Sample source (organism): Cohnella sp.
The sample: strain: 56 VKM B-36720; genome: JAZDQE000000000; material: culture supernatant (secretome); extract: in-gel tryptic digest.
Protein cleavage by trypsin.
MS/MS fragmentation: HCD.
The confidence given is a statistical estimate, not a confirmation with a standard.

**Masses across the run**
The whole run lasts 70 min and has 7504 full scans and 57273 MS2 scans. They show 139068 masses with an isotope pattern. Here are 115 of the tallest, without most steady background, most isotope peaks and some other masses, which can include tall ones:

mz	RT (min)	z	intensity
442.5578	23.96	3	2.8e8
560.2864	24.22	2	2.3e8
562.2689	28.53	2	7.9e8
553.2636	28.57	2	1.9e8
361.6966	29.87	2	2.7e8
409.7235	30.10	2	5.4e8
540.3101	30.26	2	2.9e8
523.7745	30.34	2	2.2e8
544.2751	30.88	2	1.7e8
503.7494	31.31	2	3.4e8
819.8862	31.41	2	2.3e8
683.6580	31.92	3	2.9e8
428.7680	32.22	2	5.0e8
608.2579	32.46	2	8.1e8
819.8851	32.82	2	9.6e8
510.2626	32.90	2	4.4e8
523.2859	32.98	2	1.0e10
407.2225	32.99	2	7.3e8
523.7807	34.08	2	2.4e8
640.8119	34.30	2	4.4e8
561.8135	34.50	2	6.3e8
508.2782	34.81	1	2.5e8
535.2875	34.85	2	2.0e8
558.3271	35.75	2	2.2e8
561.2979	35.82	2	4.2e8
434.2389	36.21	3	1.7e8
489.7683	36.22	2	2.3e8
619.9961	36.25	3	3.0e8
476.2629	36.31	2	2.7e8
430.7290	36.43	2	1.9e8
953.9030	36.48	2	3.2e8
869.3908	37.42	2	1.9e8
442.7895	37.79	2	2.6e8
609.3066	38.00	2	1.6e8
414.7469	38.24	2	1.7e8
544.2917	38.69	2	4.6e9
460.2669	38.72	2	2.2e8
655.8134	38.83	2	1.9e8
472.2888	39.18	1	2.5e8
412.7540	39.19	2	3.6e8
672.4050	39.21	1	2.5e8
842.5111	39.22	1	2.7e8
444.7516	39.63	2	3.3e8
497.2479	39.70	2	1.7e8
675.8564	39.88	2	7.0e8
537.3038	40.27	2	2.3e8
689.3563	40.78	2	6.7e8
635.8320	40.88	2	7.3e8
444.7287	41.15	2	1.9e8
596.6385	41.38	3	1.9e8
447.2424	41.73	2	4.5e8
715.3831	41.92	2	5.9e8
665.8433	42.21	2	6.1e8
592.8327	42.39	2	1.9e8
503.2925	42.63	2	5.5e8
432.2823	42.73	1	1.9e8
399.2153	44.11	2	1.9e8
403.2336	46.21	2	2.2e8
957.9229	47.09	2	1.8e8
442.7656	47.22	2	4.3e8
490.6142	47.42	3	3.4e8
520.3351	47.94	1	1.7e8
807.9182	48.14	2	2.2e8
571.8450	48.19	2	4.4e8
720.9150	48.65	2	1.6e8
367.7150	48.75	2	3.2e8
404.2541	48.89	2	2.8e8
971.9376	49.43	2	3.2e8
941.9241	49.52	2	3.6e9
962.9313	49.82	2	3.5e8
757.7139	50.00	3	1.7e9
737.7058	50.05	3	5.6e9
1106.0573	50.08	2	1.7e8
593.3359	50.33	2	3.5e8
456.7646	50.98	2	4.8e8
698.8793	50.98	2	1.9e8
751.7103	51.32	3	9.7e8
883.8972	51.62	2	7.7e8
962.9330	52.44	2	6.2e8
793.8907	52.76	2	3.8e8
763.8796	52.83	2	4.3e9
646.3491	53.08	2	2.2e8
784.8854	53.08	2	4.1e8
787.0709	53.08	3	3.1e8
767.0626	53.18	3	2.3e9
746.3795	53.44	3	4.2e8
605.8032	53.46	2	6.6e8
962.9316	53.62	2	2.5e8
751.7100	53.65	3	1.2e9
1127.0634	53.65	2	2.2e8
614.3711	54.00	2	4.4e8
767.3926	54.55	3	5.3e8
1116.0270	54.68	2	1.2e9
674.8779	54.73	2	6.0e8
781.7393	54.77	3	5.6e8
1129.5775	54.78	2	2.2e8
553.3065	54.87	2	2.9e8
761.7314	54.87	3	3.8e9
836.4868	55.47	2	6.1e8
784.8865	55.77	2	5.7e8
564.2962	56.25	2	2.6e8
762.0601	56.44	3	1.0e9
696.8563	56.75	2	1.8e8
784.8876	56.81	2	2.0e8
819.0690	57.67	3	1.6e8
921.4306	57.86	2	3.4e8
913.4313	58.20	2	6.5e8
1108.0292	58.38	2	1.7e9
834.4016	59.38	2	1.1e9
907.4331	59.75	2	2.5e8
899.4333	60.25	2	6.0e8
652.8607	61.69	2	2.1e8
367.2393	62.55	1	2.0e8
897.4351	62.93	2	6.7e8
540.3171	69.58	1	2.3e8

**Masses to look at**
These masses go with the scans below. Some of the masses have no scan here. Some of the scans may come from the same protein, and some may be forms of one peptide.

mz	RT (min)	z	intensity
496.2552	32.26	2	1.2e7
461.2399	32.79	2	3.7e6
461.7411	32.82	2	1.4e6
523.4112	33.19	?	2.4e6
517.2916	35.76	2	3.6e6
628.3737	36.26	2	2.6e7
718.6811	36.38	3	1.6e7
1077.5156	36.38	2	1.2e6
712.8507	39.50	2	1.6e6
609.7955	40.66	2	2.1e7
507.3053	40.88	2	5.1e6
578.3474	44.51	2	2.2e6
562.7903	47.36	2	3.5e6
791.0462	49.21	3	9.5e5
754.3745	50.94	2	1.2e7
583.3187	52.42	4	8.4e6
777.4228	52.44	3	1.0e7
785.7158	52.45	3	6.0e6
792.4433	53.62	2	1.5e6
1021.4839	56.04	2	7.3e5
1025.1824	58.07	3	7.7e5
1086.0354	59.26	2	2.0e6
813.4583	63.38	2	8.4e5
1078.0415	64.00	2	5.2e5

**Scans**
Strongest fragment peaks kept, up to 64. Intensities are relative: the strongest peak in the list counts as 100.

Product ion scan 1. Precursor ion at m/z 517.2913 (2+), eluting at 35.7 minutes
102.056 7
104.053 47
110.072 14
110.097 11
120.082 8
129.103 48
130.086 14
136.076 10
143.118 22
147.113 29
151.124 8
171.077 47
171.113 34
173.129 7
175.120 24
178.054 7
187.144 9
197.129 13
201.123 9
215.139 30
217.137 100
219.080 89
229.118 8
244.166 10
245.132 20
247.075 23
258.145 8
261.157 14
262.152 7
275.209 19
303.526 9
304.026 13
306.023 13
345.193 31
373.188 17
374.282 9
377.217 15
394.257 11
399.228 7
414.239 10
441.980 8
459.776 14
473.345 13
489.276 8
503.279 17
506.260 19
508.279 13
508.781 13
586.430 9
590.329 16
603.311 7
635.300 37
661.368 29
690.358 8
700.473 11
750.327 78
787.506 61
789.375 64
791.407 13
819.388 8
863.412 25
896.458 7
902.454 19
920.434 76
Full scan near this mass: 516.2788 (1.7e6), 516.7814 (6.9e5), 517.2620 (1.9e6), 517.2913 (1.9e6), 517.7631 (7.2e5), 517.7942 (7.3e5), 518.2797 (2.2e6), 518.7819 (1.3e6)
Peak annotations:
* 147.113 = y1 +K
* 275.209 = y2 +K
* 473.345 = y4 +VV
* 586.430 = y5 +L
* 700.473 = y6 +N
* 787.506 = y7 +S
* 394.257 = y7++
* 459.776 = y8++ +M
* 247.075 = b2 +DM
* 129.103 = y1-H2O
* 130.086 = y1-NH3
* 219.080 = a2
* 508.781 = precursor-NH3++
* 104.053 = imm M
Match: DMSNLVVKK (secure)
Likely also present: LGLDEETTR, charge 2, m/z 517.26; its peaks: b2 171.113, y1 175.120, y3 377.217, b4 399.228, y4 506.260, y5 635.300, y6 750.327, y7 863.412, y8 920.434

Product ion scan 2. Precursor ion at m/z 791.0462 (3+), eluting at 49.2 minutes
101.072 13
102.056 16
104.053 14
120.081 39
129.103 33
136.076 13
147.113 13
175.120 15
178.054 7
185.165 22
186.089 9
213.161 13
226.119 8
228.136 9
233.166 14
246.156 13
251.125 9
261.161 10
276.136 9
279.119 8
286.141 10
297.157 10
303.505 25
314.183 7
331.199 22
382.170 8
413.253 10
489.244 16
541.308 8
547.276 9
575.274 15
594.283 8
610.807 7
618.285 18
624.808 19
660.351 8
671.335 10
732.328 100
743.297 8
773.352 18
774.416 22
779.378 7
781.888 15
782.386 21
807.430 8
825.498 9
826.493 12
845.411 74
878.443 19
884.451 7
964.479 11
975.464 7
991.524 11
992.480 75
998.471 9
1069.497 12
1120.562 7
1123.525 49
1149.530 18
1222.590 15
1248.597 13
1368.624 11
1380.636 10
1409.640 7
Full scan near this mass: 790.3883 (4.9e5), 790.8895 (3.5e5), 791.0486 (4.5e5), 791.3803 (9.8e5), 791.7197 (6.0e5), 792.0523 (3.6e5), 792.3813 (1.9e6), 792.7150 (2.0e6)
Peak annotations:
* 175.120 = y1 +R
* 246.156 = y2 +A
* 489.244 = y4 +NE
* 618.285 = y5 +E
* 732.328 = y6 +N
* 845.411 = y7 +I
* 992.480 = y8 +F
* 1123.525 = y9 +M
* 1222.590 = y10 +V
* 186.089 = b2 +AN
* 314.183 = b3 +K
* 413.253 = b4 +V
* 541.308 = b5 +Q
* 1149.530 = b10
* 575.274 = b10++
* 1248.597 = b11 +V
* 624.808 = b11++
* 975.464 = y8-NH3
* 297.157 = b3-NH3
* 228.136 = VQ internal
* 233.166 = FI-CO internal
* 261.161 = FI internal
* 276.136 = FQ internal
* 286.141 = GEV internal
* 101.072 = imm Q
* 102.056 = imm E
* 104.053 = imm M
* 120.081 = imm F
Match: ANKVQM(ox)FQGEVMFINENEAR (secure)

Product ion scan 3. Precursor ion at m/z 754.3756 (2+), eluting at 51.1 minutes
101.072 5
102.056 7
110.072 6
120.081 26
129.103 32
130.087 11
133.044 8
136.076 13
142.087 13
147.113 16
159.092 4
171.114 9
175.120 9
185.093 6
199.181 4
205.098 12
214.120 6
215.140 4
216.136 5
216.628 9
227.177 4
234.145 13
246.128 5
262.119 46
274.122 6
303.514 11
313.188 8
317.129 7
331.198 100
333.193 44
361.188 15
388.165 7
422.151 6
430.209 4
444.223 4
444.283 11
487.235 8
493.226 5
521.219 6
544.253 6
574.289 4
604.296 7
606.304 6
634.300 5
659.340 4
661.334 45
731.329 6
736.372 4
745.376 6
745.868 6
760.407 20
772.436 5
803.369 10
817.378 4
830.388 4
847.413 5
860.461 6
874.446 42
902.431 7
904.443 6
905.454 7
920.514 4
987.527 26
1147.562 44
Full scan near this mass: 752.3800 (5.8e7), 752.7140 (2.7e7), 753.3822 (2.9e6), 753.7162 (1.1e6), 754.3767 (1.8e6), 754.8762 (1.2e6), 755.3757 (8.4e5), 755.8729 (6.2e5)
Peak annotations:
* 147.113 = y1 +K
* 234.145 = y2 +S
* 331.198 = y3 +P
* 444.283 = y4 +I
* 661.334 = y6 +GC(cam)
* 760.407 = y7 +V
* 874.446 = y8 +N
* 987.527 = y9 +L
* 1147.562 = y10 +C(cam)
* 574.289 = y10++
* 205.098 = b2 +FG
* 262.119 = b3 +G
* 361.188 = b4 +V
* 521.219 = b5 +C(cam)
* 634.300 = b6 +L
* 847.413 = b8 +NV
* 904.443 = b9 +G
* 129.103 = y1-H2O
* 130.087 = y1-NH3
* 216.136 = y2-H2O
* 313.188 = y3-H2O
* 830.388 = b8-NH3
* 333.193 = a4
* 493.226 = a5
* 606.304 = a6
* 745.376 = precursor-H2O++
* 745.868 = precursor-NH3++
* 185.093 = PS internal
* 214.120 = NV internal
* 246.128 = C(cam)L-CO internal
* 274.122 = C(cam)L internal
* 317.129 = GVC(cam) internal
* 388.165 = C(cam)LN internal
* 487.235 = VC(cam)LN internal
* 120.081 = imm F
* 133.044 = imm C(cam)
* 905.454 = b9 M+1
Match: FGGVC(cam)LNVGC(cam)IPSK (secure)

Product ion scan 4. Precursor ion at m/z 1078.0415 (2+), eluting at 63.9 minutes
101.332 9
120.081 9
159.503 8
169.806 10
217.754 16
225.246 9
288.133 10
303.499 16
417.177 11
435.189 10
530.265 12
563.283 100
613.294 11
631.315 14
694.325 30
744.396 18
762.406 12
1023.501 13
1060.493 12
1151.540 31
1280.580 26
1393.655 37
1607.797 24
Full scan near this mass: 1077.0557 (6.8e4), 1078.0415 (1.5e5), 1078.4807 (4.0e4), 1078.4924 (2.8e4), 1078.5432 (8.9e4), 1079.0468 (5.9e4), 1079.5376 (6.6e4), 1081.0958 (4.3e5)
Peak annotations:
* 563.283 = y5
* 694.325 = y6 +M
* 1151.540 = y11
* 1280.580 = y12 +E
* 1393.655 = y13 +L
* 1607.797 = y15 +TI
* 435.189 = b4
* 762.406 = b7 +ITI
* 288.133 = b3-H2O
* 417.177 = b4-H2O
* 530.265 = b5-H2O
* 631.315 = b6-H2O
* 744.396 = b7-H2O
* 120.081 = imm F
Match: FGTEITILEGADTIMPGFDK (probable)

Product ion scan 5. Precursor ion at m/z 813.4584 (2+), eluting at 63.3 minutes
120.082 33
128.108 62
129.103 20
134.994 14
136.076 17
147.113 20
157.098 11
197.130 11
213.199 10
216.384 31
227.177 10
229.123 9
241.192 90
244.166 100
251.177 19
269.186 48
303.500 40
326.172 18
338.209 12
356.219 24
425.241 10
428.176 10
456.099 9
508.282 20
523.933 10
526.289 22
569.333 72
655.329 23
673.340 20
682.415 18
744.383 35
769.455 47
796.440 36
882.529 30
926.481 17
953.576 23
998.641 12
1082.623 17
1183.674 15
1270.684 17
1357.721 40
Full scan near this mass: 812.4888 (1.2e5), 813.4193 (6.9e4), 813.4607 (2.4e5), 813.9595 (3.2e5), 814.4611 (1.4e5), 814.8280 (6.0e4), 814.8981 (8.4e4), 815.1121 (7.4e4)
Peak annotations:
* 147.113 = y1 +K
* 244.166 = y2 +P
* 569.333 = y5 +PEV
* 682.415 = y6 +L
* 769.455 = y7 +S
* 882.529 = y8 +L
* 953.576 = y9 +A
* 1082.623 = y10 +E
* 1183.674 = y11 +T
* 1270.684 = y12 +S
* 1357.721 = y13 +S
* 269.186 = b2 +(ac)-IL
* 356.219 = b3 +S
* 673.340 = b6 +STE
* 744.383 = b7 +A
* 129.103 = y1-H2O
* 251.177 = b2-H2O
* 338.209 = b3-H2O
* 425.241 = b4-H2O
* 526.289 = b5-H2O
* 655.329 = b6-H2O
* 926.481 = b9-H2O
* 128.108 = a1
* 241.192 = a2
* 197.130 = VP internal
* 326.172 = PEV internal
Match: (ac)-ILSSTEALSLPEVPK (favoured)

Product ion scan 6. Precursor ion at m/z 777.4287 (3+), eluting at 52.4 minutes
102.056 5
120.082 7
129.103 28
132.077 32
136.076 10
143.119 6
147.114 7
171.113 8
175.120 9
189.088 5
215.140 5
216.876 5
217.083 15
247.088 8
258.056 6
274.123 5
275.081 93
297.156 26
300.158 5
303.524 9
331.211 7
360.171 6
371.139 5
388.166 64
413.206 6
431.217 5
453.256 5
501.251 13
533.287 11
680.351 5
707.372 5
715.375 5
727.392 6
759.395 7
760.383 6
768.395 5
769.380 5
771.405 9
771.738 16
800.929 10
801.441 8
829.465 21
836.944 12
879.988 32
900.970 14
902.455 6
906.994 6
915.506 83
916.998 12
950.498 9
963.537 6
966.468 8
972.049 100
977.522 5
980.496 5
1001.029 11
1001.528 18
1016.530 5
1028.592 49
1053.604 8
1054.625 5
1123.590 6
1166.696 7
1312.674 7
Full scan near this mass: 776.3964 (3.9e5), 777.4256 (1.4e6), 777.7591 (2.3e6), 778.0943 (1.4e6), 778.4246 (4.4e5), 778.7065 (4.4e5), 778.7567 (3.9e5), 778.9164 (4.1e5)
Peak annotations:
* 175.120 = y1 +R
* 533.287 = y5
* 680.351 = y6 +F
* 453.256 = y8++ +KP
* 829.465 = y15++
* 879.988 = y16++ +T
* 915.506 = y17++ +A
* 972.049 = y18++ +I
* 1028.592 = y19++ +I
* 275.081 = b2 +NC(cam)
* 388.166 = b3 +I
* 501.251 = b4 +I
* 1312.674 = b12
* 760.383 = y7-NH3
* 906.994 = y17-NH3++
* 963.537 = y18-NH3++
* 258.056 = b2-NH3
* 371.139 = b3-NH3
* 247.088 = a2
* 360.171 = a3
* 274.123 = C(cam)I internal
* 102.056 = imm E
* 120.082 = imm F
Match: NC(cam)IIATGSRPIELKPFPFGGR (probable)

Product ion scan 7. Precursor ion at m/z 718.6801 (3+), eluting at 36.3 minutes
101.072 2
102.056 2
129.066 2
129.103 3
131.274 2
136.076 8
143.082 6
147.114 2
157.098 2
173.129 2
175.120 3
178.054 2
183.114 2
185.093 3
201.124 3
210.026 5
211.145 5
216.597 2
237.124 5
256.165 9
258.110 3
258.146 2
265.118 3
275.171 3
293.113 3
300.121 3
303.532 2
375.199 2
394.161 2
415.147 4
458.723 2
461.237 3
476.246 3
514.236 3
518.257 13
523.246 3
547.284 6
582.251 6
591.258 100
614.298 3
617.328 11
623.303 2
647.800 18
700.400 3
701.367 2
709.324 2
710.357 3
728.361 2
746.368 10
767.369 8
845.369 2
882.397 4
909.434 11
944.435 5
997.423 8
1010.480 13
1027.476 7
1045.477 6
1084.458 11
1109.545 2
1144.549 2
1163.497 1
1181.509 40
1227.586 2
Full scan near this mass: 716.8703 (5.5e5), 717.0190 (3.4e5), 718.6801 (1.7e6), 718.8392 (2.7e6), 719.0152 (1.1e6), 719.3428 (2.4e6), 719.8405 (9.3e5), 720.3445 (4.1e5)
Peak annotations:
* 147.114 = y1 +K
* 275.171 = y2 +Q
* 461.237 = y4 +GE
* 518.257 = y5 +G
* 617.328 = y6 +V
* 746.368 = y7 +E
* 909.434 = y8 +Y
* 1010.480 = y9 +T
* 1109.545 = y10 +V
* 129.066 = b2 +GA
* 258.110 = b3 +E
* 845.369 = b8
* 944.435 = b9 +V
* 1045.477 = b10 +T
* 523.246 = b10++
* 1144.549 = b11 +V
* 623.303 = b12++ +T
* 129.103 = y1-H2O
* 258.146 = y2-NH3
* 728.361 = y7-H2O
* 1027.476 = b10-H2O
* 514.236 = b10-H2O++
* 1227.586 = b12-H2O
* 614.298 = b12-H2O++
* 101.072 = a2
* 394.161 = TYE internal
* 102.056 = imm E
* 136.076 = imm Y
Match: GAEQTDKDVTVTYEVGGEQK (secure)

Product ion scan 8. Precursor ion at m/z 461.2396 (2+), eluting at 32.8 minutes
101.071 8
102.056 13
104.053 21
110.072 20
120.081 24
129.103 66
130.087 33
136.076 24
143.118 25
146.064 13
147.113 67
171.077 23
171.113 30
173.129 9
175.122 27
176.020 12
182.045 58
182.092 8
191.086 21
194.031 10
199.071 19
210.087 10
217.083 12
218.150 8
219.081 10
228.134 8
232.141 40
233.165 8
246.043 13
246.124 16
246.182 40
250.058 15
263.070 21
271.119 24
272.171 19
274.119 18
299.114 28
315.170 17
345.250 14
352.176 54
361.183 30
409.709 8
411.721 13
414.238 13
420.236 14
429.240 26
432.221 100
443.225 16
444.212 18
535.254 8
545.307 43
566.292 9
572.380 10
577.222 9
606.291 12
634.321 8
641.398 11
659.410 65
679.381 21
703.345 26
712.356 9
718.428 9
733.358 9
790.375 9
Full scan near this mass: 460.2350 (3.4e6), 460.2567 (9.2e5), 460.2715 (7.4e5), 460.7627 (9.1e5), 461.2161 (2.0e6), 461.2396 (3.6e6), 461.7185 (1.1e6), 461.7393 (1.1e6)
Peak annotations:
* 147.113 = y1 +K
* 246.182 = y2 +V
* 345.250 = y3 +V
* 572.380 = y5 +NL
* 659.410 = y6 +S
* 263.070 = b2 +DM(ox)
* 129.103 = y1-H2O
* 130.087 = y1-NH3
* 641.398 = y6-H2O
* 199.071 = b2-CH4SO
* 429.240 = precursor-CH4SO++
* 315.170 = SNL internal
* 414.238 = SNLV internal
* 104.053 = imm M
Match: DM(ox)SNLVVK (secure)

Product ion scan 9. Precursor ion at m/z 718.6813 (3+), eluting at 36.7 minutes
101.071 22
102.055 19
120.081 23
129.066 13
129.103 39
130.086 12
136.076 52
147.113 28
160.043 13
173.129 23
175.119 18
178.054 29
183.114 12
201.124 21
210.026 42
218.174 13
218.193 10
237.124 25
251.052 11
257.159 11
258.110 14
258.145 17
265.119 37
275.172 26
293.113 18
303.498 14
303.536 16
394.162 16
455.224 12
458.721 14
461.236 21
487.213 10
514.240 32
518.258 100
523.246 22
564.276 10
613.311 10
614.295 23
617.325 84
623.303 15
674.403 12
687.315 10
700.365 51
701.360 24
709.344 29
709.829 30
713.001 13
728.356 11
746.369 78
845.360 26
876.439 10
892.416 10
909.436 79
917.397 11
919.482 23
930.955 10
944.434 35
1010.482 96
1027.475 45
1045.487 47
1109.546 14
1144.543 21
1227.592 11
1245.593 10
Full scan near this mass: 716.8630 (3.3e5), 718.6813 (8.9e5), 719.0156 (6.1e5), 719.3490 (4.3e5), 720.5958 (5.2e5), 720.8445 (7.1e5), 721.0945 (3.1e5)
Same precursor as scan 7 and at about the same time. The peaks in common include scan 7's y2, y4, y5, y6, y7, y8, y9 and y10.
Peak annotations:
* 147.113 = y1 +K
* 275.172 = y2 +Q
* 461.236 = y4 +GE
* 518.258 = y5 +G
* 617.325 = y6 +V
* 746.369 = y7 +E
* 909.436 = y8 +Y
* 455.224 = y8++
* 1010.482 = y9 +T
* 1109.546 = y10 +V
* 129.066 = b2 +GA
* 258.110 = b3 +E
* 487.213 = b5 +QT
* 845.360 = b8 +DKD
* 944.434 = b9 +V
* 1045.487 = b10 +T
* 523.246 = b10++
* 1144.543 = b11 +V
* 1245.593 = b12 +T
* 623.303 = b12++
* 129.103 = y1-H2O
* 130.086 = y1-NH3
* 257.159 = y2-H2O
* 258.145 = y2-NH3
* 728.356 = y7-H2O
* 892.416 = y8-NH3
* 1027.475 = b10-H2O
* 514.240 = b10-H2O++
* 1227.592 = b12-H2O
* 614.295 = b12-H2O++
* 101.071 = a2
* 713.001 = precursor-NH3+++
* 173.129 = VT-CO internal
* 183.114 = VT-H2O internal
* 201.124 = VT internal
* 237.124 = TY-CO internal
* 265.119 = TY internal
* 293.113 = YE internal
* 394.162 = TYE internal
* 102.055 = imm E
* 136.076 = imm Y
Match: GAEQTDKDVTVTYEVGGEQK (secure)

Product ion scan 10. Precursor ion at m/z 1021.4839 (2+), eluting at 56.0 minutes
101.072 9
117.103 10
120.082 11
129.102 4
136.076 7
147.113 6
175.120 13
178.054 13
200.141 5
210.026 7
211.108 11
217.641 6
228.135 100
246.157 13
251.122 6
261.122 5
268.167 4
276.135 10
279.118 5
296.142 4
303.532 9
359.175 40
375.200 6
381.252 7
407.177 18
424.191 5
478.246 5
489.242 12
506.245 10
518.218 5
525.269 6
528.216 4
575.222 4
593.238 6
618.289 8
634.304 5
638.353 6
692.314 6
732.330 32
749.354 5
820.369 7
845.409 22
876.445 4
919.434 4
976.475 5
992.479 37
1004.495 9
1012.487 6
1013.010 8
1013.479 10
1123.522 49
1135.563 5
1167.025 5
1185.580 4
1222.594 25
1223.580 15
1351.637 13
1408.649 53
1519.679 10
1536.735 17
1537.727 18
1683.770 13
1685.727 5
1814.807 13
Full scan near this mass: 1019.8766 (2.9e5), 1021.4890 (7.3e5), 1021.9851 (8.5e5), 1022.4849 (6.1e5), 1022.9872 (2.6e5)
Relative to scan 2, this peptide measures about 329.16 Da lighter. Recurring here: scan 2's y2, y4, y5, y6, y7, y8, y9 and y10. Moved by the same mass: scan 2's b10 to 820.369 (b7 here), b11 to 919.434 (b8 here).
Peak annotations:
* 175.120 = y1 +R
* 246.157 = y2 +A
* 375.200 = y3 +E
* 489.242 = y4 +N
* 618.289 = y5 +E
* 732.330 = y6 +N
* 845.409 = y7 +I
* 992.479 = y8 +F
* 1123.522 = y9 +M
* 1222.594 = y10 +V
* 1351.637 = y11 +E
* 1408.649 = y12 +G
* 1683.770 = y14 +FQ
* 1814.807 = y15 +M
* 228.135 = b2 +VQ
* 359.175 = b3 +M
* 506.245 = b4 +F
* 634.304 = b5 +Q
* 820.369 = b7 +GE
* 919.434 = b8 +V
* 1519.679 = y13-NH3
* 211.108 = b2-NH3
* 200.141 = a2
* 478.246 = a4
* 1012.487 = precursor-H2O++
* 251.122 = MF-CO internal
* 276.135 = FQ internal
* 279.118 = MF internal
* 407.177 = QMF internal
* 101.072 = imm Q
* 120.082 = imm F
Match: VQMFQGEVMFINENEAR (secure)

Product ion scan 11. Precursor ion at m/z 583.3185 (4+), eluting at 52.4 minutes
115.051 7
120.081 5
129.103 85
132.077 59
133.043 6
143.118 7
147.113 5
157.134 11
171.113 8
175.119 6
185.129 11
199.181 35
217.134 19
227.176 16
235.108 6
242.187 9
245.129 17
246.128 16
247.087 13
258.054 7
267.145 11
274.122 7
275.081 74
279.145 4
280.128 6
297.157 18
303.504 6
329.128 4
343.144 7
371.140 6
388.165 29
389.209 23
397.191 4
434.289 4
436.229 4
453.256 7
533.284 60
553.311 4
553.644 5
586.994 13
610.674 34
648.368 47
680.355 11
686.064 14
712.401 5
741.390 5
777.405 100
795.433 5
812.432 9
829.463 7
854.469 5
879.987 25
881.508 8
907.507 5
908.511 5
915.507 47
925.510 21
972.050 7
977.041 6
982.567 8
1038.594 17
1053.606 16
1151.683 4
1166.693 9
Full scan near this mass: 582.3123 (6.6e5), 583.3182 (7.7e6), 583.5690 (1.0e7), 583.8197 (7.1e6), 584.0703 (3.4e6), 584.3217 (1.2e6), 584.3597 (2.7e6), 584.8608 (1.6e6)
The same neutral mass as scan 6, at another charge and at about the same time. Shared peaks include that scan's y1, y5, y6, y8++, y15++, y16++, y17++ and y18++.
Peak annotations:
* 175.119 = y1 +R
* 436.229 = y4 +FGG
* 533.284 = y5 +P
* 267.145 = y5++
* 680.355 = y6 +F
* 777.405 = y7 +P
* 389.209 = y7++
* 453.256 = y8++ +K
* 829.463 = y15++
* 553.311 = y15+++
* 879.987 = y16++ +T
* 586.994 = y16+++
* 915.507 = y17++ +A
* 610.674 = y17+++
* 972.050 = y18++ +I
* 648.368 = y18+++
* 686.064 = y19+++ +I
* 275.081 = b2 +NC(cam)
* 388.165 = b3 +I
* 258.054 = b2-NH3
* 371.140 = b3-NH3
* 247.087 = a2
* 115.051 = GG internal
* 157.134 = IA-CO internal
* 185.129 = IA internal
* 199.181 = II-CO internal
* 217.134 = PF-CO internal
* 227.176 = II internal
* 242.187 = LK internal
* 245.129 = PF internal
* 246.128 = C(cam)I-CO internal
* 274.122 = C(cam)I internal
* 120.081 = imm F
* 133.043 = imm C(cam)
* 553.644 = y15+++ M+1
Match: NC(cam)IIATGSRPIELKPFPFGGR (secure)

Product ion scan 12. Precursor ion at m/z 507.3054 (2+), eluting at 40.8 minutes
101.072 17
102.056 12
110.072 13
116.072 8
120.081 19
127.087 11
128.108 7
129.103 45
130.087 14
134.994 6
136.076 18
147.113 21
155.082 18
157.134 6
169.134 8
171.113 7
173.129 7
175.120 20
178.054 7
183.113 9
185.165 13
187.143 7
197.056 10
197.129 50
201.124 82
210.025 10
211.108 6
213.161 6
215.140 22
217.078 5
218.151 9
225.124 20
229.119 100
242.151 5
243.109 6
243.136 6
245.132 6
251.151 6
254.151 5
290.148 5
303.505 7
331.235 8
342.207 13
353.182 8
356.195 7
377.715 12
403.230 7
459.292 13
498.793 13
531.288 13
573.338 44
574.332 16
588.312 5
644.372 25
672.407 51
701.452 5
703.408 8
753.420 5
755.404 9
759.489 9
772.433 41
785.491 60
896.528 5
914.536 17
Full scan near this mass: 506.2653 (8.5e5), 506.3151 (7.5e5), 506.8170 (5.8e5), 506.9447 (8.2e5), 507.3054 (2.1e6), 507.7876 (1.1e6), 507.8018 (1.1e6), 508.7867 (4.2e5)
Peak annotations: no assignments
Match: no peptide assigned

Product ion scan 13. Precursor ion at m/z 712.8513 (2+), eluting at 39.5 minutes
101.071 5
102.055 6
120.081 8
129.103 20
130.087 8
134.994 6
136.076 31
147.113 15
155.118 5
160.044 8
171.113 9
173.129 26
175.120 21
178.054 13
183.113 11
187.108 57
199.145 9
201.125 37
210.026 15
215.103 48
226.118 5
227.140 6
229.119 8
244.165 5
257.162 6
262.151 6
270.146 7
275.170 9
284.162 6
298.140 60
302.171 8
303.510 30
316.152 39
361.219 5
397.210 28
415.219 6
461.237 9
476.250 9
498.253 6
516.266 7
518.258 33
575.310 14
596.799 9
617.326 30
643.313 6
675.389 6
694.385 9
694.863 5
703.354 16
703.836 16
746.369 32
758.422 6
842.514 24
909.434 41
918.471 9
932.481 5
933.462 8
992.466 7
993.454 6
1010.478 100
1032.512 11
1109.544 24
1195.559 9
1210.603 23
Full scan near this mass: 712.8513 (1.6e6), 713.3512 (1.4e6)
Against scan 7, this peptide measures about 729.33 Da lighter. Shared peaks include that scan's y2, y4, y5, y6, y7, y8, y9 and y10. Moved by the same mass: scan 7's b9 to 215.103 (b2 here), b10 to 316.152 (b3 here), b11 to 415.219 (b4 here).
Peak annotations:
* 147.113 = y1 +K
* 275.170 = y2 +Q
* 461.237 = y4 +GE
* 518.258 = y5 +G
* 617.326 = y6 +V
* 746.369 = y7 +E
* 909.434 = y8 +Y
* 1010.478 = y9 +T
* 1109.544 = y10 +V
* 1210.603 = y11 +T
* 215.103 = b2 +DV
* 316.152 = b3 +T
* 415.219 = b4 +V
* 516.266 = b5 +T
* 129.103 = y1-H2O
* 130.087 = y1-NH3
* 257.162 = y2-H2O
* 992.466 = y9-H2O
* 993.454 = y9-NH3
* 596.799 = y11-H2O++
* 298.140 = b3-H2O
* 397.210 = b4-H2O
* 498.253 = b5-H2O
* 187.108 = a2
* 703.836 = precursor-H2O++
* 173.129 = VT-CO internal
* 183.113 = VT-H2O internal
* 201.125 = VT internal
* 229.119 = EV internal
* 284.162 = TVT-H2O internal
* 302.171 = TVT internal
* 101.071 = imm Q
* 102.055 = imm E
* 136.076 = imm Y
Match: DVTVTYEVGGEQK (secure)

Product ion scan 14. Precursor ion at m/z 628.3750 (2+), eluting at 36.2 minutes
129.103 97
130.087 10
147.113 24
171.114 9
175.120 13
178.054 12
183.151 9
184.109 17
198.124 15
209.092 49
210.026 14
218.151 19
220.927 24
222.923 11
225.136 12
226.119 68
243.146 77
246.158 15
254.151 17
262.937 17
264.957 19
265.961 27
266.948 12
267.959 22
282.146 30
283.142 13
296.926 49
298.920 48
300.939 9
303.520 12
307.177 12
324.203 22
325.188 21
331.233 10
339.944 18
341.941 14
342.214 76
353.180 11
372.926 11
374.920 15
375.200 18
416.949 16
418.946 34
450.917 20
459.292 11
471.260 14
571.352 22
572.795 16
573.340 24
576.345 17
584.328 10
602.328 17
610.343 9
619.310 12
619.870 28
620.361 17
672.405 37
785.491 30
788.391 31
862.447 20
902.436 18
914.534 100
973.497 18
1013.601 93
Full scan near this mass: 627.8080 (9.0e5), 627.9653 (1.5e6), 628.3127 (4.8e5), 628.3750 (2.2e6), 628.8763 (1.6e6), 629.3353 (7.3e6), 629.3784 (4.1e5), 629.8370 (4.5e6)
Peak annotations: no assignments
Match: no reliable match

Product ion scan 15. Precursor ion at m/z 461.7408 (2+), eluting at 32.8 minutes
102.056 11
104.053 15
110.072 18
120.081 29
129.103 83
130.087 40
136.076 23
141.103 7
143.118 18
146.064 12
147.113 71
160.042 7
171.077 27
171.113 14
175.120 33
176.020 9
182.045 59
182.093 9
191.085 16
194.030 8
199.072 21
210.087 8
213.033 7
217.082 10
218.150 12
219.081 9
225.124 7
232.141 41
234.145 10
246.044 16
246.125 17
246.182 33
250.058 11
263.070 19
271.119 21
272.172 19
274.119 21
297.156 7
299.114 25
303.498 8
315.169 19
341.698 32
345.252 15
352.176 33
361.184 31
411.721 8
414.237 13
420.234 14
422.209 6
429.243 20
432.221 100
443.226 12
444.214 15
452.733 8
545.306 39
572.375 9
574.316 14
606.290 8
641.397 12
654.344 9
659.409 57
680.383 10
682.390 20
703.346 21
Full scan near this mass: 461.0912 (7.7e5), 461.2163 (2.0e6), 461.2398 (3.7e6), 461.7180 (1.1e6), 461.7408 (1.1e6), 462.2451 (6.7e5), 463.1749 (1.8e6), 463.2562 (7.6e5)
Peak annotations:
* 147.113 = y1 +K
* 246.182 = y2 +V
* 345.252 = y3 +V
* 572.375 = y5 +NL
* 659.409 = y6 +S
* 263.070 = b2 +DM(ox)
* 129.103 = y1-H2O
* 130.087 = y1-NH3
* 641.397 = y6-H2O
* 199.072 = b2-CH4SO
* 429.243 = precursor-CH4SO++
* 297.156 = SNL-H2O internal
* 315.169 = SNL internal
* 414.237 = SNLV internal
* 104.053 = imm M
Match: DM(ox)SNLVVK as its M+1 isotope (secure)

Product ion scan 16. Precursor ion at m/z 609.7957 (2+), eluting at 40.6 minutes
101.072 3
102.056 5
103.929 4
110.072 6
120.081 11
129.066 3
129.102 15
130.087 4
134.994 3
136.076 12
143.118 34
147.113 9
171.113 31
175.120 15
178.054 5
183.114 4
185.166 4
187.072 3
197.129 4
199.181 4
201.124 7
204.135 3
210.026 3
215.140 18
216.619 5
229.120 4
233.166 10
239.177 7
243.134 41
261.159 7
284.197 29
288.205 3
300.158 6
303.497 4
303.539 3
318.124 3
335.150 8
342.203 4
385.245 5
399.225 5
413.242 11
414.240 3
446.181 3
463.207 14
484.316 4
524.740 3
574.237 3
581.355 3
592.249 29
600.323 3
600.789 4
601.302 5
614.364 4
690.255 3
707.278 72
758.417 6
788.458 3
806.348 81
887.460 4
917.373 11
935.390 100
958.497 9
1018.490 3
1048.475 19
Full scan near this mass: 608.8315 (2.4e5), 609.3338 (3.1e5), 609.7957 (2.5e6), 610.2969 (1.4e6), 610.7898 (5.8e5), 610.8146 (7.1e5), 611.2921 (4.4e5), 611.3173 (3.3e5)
Peak annotations:
* 175.120 = y1 +R
* 335.150 = y2 +C(cam)
* 463.207 = y3 +Q
* 592.249 = y4 +E
* 707.278 = y5 +D
* 806.348 = y6 +V
* 935.390 = y7 +E
* 1048.475 = y8 +I
* 524.740 = y8++
* 171.113 = b2 +GL
* 284.197 = b3 +I
* 413.242 = b4 +E
* 318.124 = y2-NH3
* 446.181 = y3-NH3
* 574.237 = y4-H2O
* 690.255 = y5-NH3
* 917.373 = y7-H2O
* 143.118 = a2
* 385.245 = a4
* 600.789 = precursor-H2O++
* 201.124 = EV-CO internal
* 215.140 = IE-CO internal
* 229.120 = EV internal
* 243.134 = IE internal
* 342.203 = IEV internal
* 101.072 = imm Q
* 102.056 = imm E
Match: GLIEVDEQC(cam)R (secure)

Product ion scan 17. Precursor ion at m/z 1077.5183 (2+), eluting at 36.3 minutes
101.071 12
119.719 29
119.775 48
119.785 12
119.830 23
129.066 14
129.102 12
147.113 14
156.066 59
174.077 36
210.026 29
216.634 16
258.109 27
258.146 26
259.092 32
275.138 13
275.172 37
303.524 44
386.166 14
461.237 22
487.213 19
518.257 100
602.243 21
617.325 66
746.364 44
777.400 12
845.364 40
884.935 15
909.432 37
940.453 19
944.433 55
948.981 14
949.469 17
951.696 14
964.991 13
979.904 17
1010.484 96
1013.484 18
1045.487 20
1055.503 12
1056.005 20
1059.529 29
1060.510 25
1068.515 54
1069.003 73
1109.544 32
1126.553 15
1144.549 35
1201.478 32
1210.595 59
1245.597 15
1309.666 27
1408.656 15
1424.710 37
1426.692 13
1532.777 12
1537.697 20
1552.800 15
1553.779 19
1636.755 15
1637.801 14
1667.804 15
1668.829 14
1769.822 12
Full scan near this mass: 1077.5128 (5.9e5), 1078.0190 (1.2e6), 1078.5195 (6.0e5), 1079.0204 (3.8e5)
Same neutral mass as scan 9, at another charge and at about the same time. The peaks in common include scan 9's y2, y4, y5, y6, y7, y8, y9 and y10.
Peak annotations:
* 147.113 = y1 +K
* 275.172 = y2 +Q
* 461.237 = y4 +GE
* 518.257 = y5 +G
* 617.325 = y6 +V
* 746.364 = y7 +E
* 909.432 = y8 +Y
* 1010.484 = y9 +T
* 1109.544 = y10 +V
* 1210.595 = y11 +T
* 1309.666 = y12 +V
* 1424.710 = y13 +D
* 1552.800 = y14 +K
* 1667.804 = y15 +D
* 884.935 = y16++ +T
* 1013.484 = y18++ +EQ
* 129.066 = b2 +GA
* 258.109 = b3 +E
* 386.166 = b4 +Q
* 487.213 = b5 +T
* 602.243 = b6 +D
* 845.364 = b8 +KD
* 944.433 = b9 +V
* 1045.487 = b10 +T
* 1144.549 = b11 +V
* 1245.597 = b12 +T
* 1408.656 = b13 +Y
* 1537.697 = b14 +E
* 1636.755 = b15 +V
* 129.102 = y1-H2O
* 258.146 = y2-NH3
* 940.453 = y17-NH3++
* 1126.553 = b11-H2O
* 101.071 = a2
* 1068.515 = precursor-H2O++
* 1069.003 = precursor-NH3++
Match: GAEQTDKDVTVTYEVGGEQK (secure)

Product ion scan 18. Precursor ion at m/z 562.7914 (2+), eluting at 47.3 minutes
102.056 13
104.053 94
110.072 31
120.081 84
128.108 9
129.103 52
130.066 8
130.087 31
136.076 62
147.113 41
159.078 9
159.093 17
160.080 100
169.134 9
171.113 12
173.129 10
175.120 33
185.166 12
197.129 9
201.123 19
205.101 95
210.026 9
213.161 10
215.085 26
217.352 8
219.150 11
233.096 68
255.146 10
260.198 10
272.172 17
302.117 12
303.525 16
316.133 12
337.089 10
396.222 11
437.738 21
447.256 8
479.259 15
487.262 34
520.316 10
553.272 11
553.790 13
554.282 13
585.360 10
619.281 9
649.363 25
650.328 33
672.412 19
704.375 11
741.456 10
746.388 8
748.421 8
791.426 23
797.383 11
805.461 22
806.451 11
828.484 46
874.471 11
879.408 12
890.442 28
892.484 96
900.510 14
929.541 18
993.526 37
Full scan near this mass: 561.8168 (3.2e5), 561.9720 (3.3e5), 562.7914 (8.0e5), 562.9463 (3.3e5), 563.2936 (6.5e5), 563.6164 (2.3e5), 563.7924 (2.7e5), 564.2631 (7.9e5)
Peak annotations:
* 147.113 = y1 +K
* 260.198 = y2 +L
* 520.316 = y4 +M(ox)L
* 649.363 = y5 +E
* 748.421 = y6 +V
* 805.461 = y7 +G
* 892.484 = y8 +S
* 993.526 = y9 +T
* 233.096 = b2 +MT
* 129.103 = y1-H2O
* 130.087 = y1-NH3
* 585.360 = y5-CH4SO
* 741.456 = y7-CH4SO
* 828.484 = y8-CH4SO
* 874.471 = y8-H2O
* 437.738 = y8-H2O++
* 215.085 = b2-H2O
* 302.117 = b3-H2O
* 205.101 = a2
* 553.790 = precursor-H2O++
* 554.282 = precursor-NH3++
* 102.056 = imm E
* 104.053 = imm M
Match: MTSGVEM(ox)LLK (secure)

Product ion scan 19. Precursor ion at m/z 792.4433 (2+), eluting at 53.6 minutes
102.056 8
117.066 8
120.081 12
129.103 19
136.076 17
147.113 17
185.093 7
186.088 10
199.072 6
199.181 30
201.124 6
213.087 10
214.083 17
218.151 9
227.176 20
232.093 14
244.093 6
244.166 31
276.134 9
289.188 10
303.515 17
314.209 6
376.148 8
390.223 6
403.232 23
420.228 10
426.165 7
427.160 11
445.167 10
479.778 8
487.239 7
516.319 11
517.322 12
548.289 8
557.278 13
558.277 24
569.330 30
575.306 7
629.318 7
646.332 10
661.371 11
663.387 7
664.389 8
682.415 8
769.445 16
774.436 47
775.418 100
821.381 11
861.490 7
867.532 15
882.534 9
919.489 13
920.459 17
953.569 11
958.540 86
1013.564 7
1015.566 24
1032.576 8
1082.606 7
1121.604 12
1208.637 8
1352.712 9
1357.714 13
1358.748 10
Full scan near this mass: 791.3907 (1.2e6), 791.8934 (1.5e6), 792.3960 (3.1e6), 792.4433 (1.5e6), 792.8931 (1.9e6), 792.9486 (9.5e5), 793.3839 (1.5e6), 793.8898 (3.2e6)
Peak annotations:
* 147.113 = y1 +K
* 244.166 = y2 +P
* 569.330 = y5 +PEV
* 682.415 = y6 +L
* 769.445 = y7 +S
* 882.534 = y8 +L
* 953.569 = y9 +A
* 1082.606 = y10 +E
* 1357.714 = y13 +SST
* 227.176 = b2 +IL
* 314.209 = b3 +S
* 1015.566 = b10
* 129.103 = y1-H2O
* 199.181 = a2
* 102.056 = imm E
Match: ILSSTEALSLPEVPK (probable)

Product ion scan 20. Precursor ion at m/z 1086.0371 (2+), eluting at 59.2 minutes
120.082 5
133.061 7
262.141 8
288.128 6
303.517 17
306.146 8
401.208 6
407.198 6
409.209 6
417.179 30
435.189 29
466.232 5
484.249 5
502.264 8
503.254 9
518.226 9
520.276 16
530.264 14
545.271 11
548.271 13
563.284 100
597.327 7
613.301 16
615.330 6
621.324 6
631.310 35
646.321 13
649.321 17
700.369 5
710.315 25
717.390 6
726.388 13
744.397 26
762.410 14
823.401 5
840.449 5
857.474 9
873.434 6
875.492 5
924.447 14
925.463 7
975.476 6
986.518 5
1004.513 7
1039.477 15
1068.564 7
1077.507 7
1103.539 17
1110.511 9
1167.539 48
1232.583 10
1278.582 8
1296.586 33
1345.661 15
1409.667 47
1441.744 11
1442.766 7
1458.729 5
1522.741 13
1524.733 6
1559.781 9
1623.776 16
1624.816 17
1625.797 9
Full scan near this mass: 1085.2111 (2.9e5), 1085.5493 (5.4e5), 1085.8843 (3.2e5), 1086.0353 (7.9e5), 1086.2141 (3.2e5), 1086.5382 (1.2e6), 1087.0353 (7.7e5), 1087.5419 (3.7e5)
Against scan 4, this peptide measures about 15.99 Da heavier. Shared peaks include that scan's b4, b7 and y5. Shifted by that mass: that scan's y6 to 710.315, y11 to 1167.539, y12 to 1296.586, y13 to 1409.667, y15 to 1623.776.
Peak annotations:
* 262.141 = y2 +DK
* 409.209 = y3 +F
* 466.232 = y4 +G
* 563.284 = y5 +P
* 710.315 = y6 +M(ox)
* 823.401 = y7 +I
* 924.447 = y8 +T
* 1039.477 = y9 +D
* 1110.511 = y10 +A
* 1167.539 = y11 +G
* 1296.586 = y12 +E
* 1409.667 = y13 +L
* 1522.741 = y14 +I
* 1623.776 = y15 +T
* 306.146 = b3 +FGT
* 435.189 = b4 +E
* 548.271 = b5 +I
* 649.321 = b6 +T
* 762.410 = b7 +I
* 875.492 = b8 +L
* 545.271 = y5-H2O
* 646.321 = y6-CH4SO
* 1103.539 = y11-CH4SO
* 1232.583 = y12-CH4SO
* 1278.582 = y12-H2O
* 1345.661 = y13-CH4SO
* 975.476 = y18-NH3++
* 417.179 = b4-H2O
* 530.264 = b5-H2O
* 631.310 = b6-H2O
* 744.397 = b7-H2O
* 857.474 = b8-H2O
* 986.518 = b9-H2O
* 520.276 = a5
* 621.324 = a6
* 1077.507 = precursor-NH3++
* 120.082 = imm F
Match: FGTEITILEGADTIM(ox)PGFDK (secure)

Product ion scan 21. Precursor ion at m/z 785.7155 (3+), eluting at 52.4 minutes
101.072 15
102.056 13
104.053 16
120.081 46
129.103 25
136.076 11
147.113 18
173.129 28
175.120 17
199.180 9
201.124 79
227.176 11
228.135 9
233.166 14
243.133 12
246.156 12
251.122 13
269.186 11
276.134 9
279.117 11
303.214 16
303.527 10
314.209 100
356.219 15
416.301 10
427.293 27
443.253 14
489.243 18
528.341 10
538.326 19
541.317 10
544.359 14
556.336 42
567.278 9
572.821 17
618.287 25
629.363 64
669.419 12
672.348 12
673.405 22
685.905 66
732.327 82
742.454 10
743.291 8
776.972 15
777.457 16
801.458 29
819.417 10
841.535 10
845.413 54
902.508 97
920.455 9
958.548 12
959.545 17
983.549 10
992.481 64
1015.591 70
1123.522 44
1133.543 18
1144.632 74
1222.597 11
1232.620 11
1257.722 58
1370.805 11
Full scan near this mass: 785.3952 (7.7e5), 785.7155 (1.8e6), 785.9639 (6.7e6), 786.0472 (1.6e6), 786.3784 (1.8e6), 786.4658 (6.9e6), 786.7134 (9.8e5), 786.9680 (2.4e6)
Against scan 2, the neutral mass is about 15.99 Da lighter. The peaks in common include scan 2's y2, y4, y5, y6, y7, y8, y9 and y10. Shifted by that mass, divided by the ion's charge: that scan's b10 to 1133.543, b10++ to 567.278, b11 to 1232.620.
Peak annotations:
* 175.120 = y1 +R
* 246.156 = y2 +A
* 489.243 = y4 +NE
* 618.287 = y5 +E
* 732.327 = y6 +N
* 845.413 = y7 +I
* 992.481 = y8 +F
* 1123.522 = y9 +M
* 1222.597 = y10 +V
* 541.317 = b5
* 672.348 = b6 +M
* 819.417 = b7 +F
* 1133.543 = b10 +QGE
* 567.278 = b10++
* 1232.620 = b11 +V
* 101.072 = imm Q
* 102.056 = imm E
* 104.053 = imm M
* 120.081 = imm F
Match: ANKVQMFQGEVMFINENEAR (secure)

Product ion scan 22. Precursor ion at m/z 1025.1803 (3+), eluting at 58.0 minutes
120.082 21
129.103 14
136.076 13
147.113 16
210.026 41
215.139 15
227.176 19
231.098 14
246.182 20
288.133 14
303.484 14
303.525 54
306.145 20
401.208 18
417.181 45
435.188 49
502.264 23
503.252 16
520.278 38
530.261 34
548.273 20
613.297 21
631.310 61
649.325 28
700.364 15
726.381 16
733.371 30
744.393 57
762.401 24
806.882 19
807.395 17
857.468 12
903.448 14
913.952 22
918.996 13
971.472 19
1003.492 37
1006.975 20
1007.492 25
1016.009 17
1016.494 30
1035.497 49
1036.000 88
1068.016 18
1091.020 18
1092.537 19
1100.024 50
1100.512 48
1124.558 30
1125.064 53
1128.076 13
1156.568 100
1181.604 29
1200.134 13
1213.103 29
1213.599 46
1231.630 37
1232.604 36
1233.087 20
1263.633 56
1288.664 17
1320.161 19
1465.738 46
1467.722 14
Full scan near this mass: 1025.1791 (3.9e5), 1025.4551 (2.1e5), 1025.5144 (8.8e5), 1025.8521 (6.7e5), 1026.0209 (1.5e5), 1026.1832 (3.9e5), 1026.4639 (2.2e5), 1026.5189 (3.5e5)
Compared with scan 20, the neutral mass is about 902.46 Da heavier. Shared peaks include scan 20's b3, b4, b5, b6 and b7. Shifted by that mass: scan 20's y5 to 1465.738 (y13 here).
Peak annotations:
* 147.113 = y1 +K
* 246.182 = y2 +V
* 1465.738 = y13
* 733.371 = y13++
* 806.882 = y14++ +M(ox)
* 913.952 = y16++ +TI
* 971.472 = y17++ +D
* 1006.975 = y18++ +A
* 1035.497 = y19++ +G
* 1100.024 = y20++ +E
* 1156.568 = y21++ +L
* 1213.103 = y22++ +I
* 1263.633 = y23++ +T
* 1320.161 = y24++ +I
* 306.145 = b3 +FGT
* 435.188 = b4 +E
* 548.273 = b5 +I
* 649.325 = b6 +T
* 762.401 = b7 +I
* 129.103 = y1-H2O
* 1091.020 = y20-H2O++
* 1124.558 = y21-CH4SO++
* 1231.630 = y23-CH4SO++
* 288.133 = b3-H2O
* 417.181 = b4-H2O
* 530.261 = b5-H2O
* 631.310 = b6-H2O
* 744.393 = b7-H2O
* 857.468 = b8-H2O
* 1068.016 = b20-H2O++
* 520.278 = a5
* 215.139 = IT internal
* 227.176 = IL internal
* 231.098 = TE internal
* 120.082 = imm F
* 1036.000 = y19++ M+1
* 1125.064 = y21-CH4SO++ M+1
* 1213.599 = y22++ M+1
Match: FGTEITILEGADTIM(ox)PGFDKDM(ox)SNLVVK (secure)

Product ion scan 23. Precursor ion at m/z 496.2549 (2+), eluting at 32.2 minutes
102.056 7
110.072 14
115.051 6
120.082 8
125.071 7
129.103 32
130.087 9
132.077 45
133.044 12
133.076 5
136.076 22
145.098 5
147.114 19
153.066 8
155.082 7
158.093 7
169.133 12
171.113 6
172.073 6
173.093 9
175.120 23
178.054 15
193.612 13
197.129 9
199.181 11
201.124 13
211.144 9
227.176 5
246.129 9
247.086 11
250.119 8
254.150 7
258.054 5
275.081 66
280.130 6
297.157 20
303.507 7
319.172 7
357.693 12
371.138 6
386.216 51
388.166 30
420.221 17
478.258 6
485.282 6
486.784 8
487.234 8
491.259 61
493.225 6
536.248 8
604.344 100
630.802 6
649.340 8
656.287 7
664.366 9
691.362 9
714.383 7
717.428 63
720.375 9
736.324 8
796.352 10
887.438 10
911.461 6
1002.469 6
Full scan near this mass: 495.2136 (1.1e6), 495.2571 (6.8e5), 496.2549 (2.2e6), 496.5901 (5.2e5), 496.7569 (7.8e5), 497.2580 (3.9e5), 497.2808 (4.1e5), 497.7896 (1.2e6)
Against scan 11, this peptide measures about 1338.75 Da lighter. Recurring here: that scan's b2, b3 and y1.
Peak annotations:
* 175.120 = y1 +R
* 319.172 = y3 +GS
* 420.221 = y4 +T
* 491.259 = y5 +A
* 604.344 = y6 +I
* 717.428 = y7 +I
* 275.081 = b2 +NC(cam)
* 388.166 = b3 +I
* 158.093 = y1-NH3
* 258.054 = b2-NH3
* 371.138 = b3-NH3
* 247.086 = a2
* 145.098 = AT-CO internal
* 155.082 = AT-H2O internal
* 173.093 = AT internal
* 199.181 = II-CO internal
* 227.176 = II internal
* 133.044 = imm C(cam)
Match: NC(cam)IIATGSR (secure)

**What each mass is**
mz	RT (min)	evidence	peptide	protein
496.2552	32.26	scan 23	NC(cam)IIATGSR	lpdA
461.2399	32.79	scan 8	DM(ox)SNLVVK	lpdA
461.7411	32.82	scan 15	DM(ox)SNLVVK as its M+1 isotope	lpdA
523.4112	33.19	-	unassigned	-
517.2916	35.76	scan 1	DMSNLVVKK	lpdA
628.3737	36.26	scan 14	unassigned	-
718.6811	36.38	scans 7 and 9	GAEQTDKDVTVTYEVGGEQK	lpdA
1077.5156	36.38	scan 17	GAEQTDKDVTVTYEVGGEQK	lpdA
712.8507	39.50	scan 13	DVTVTYEVGGEQK	lpdA
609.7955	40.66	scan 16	GLIEVDEQC(cam)R	a variant or close relative of lpdA
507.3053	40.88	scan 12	unassigned	-
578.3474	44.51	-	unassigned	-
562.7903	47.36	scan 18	MTSGVEM(ox)LLK	lpdA
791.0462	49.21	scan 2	ANKVQM(ox)FQGEVMFINENEAR	lpdA
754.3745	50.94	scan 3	FGGVC(cam)LNVGC(cam)IPSK	lpdA
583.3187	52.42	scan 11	NC(cam)IIATGSRPIELKPFPFGGR	lpdA
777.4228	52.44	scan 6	NC(cam)IIATGSRPIELKPFPFGGR	lpdA
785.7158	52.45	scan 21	ANKVQMFQGEVMFINENEAR	lpdA
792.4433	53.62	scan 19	ILSSTEALSLPEVPK	lpdA
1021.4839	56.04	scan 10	VQMFQGEVMFINENEAR	lpdA
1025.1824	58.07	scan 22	FGTEITILEGADTIM(ox)PGFDKDM(ox)SNLVVK	lpdA
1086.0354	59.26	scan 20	FGTEITILEGADTIM(ox)PGFDK	lpdA
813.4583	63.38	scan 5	(ac)-ILSSTEALSLPEVPK (uncertain)	lpdA, if the peptide is right
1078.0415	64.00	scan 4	FGTEITILEGADTIMPGFDK	lpdA

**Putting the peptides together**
- Scans 1, 2, 3, 4, 6, 7, 8, 9, 10, 11, 13, 15, 16, 17, 18, 19, 20, 21, 22 and 23: 14 peptides of Dihydrolipoyl dehydrogenase (lpdA, A0ABT6TFS5, Cohnella hashimotonis) or of its close relatives. Scan 5 may belong here too.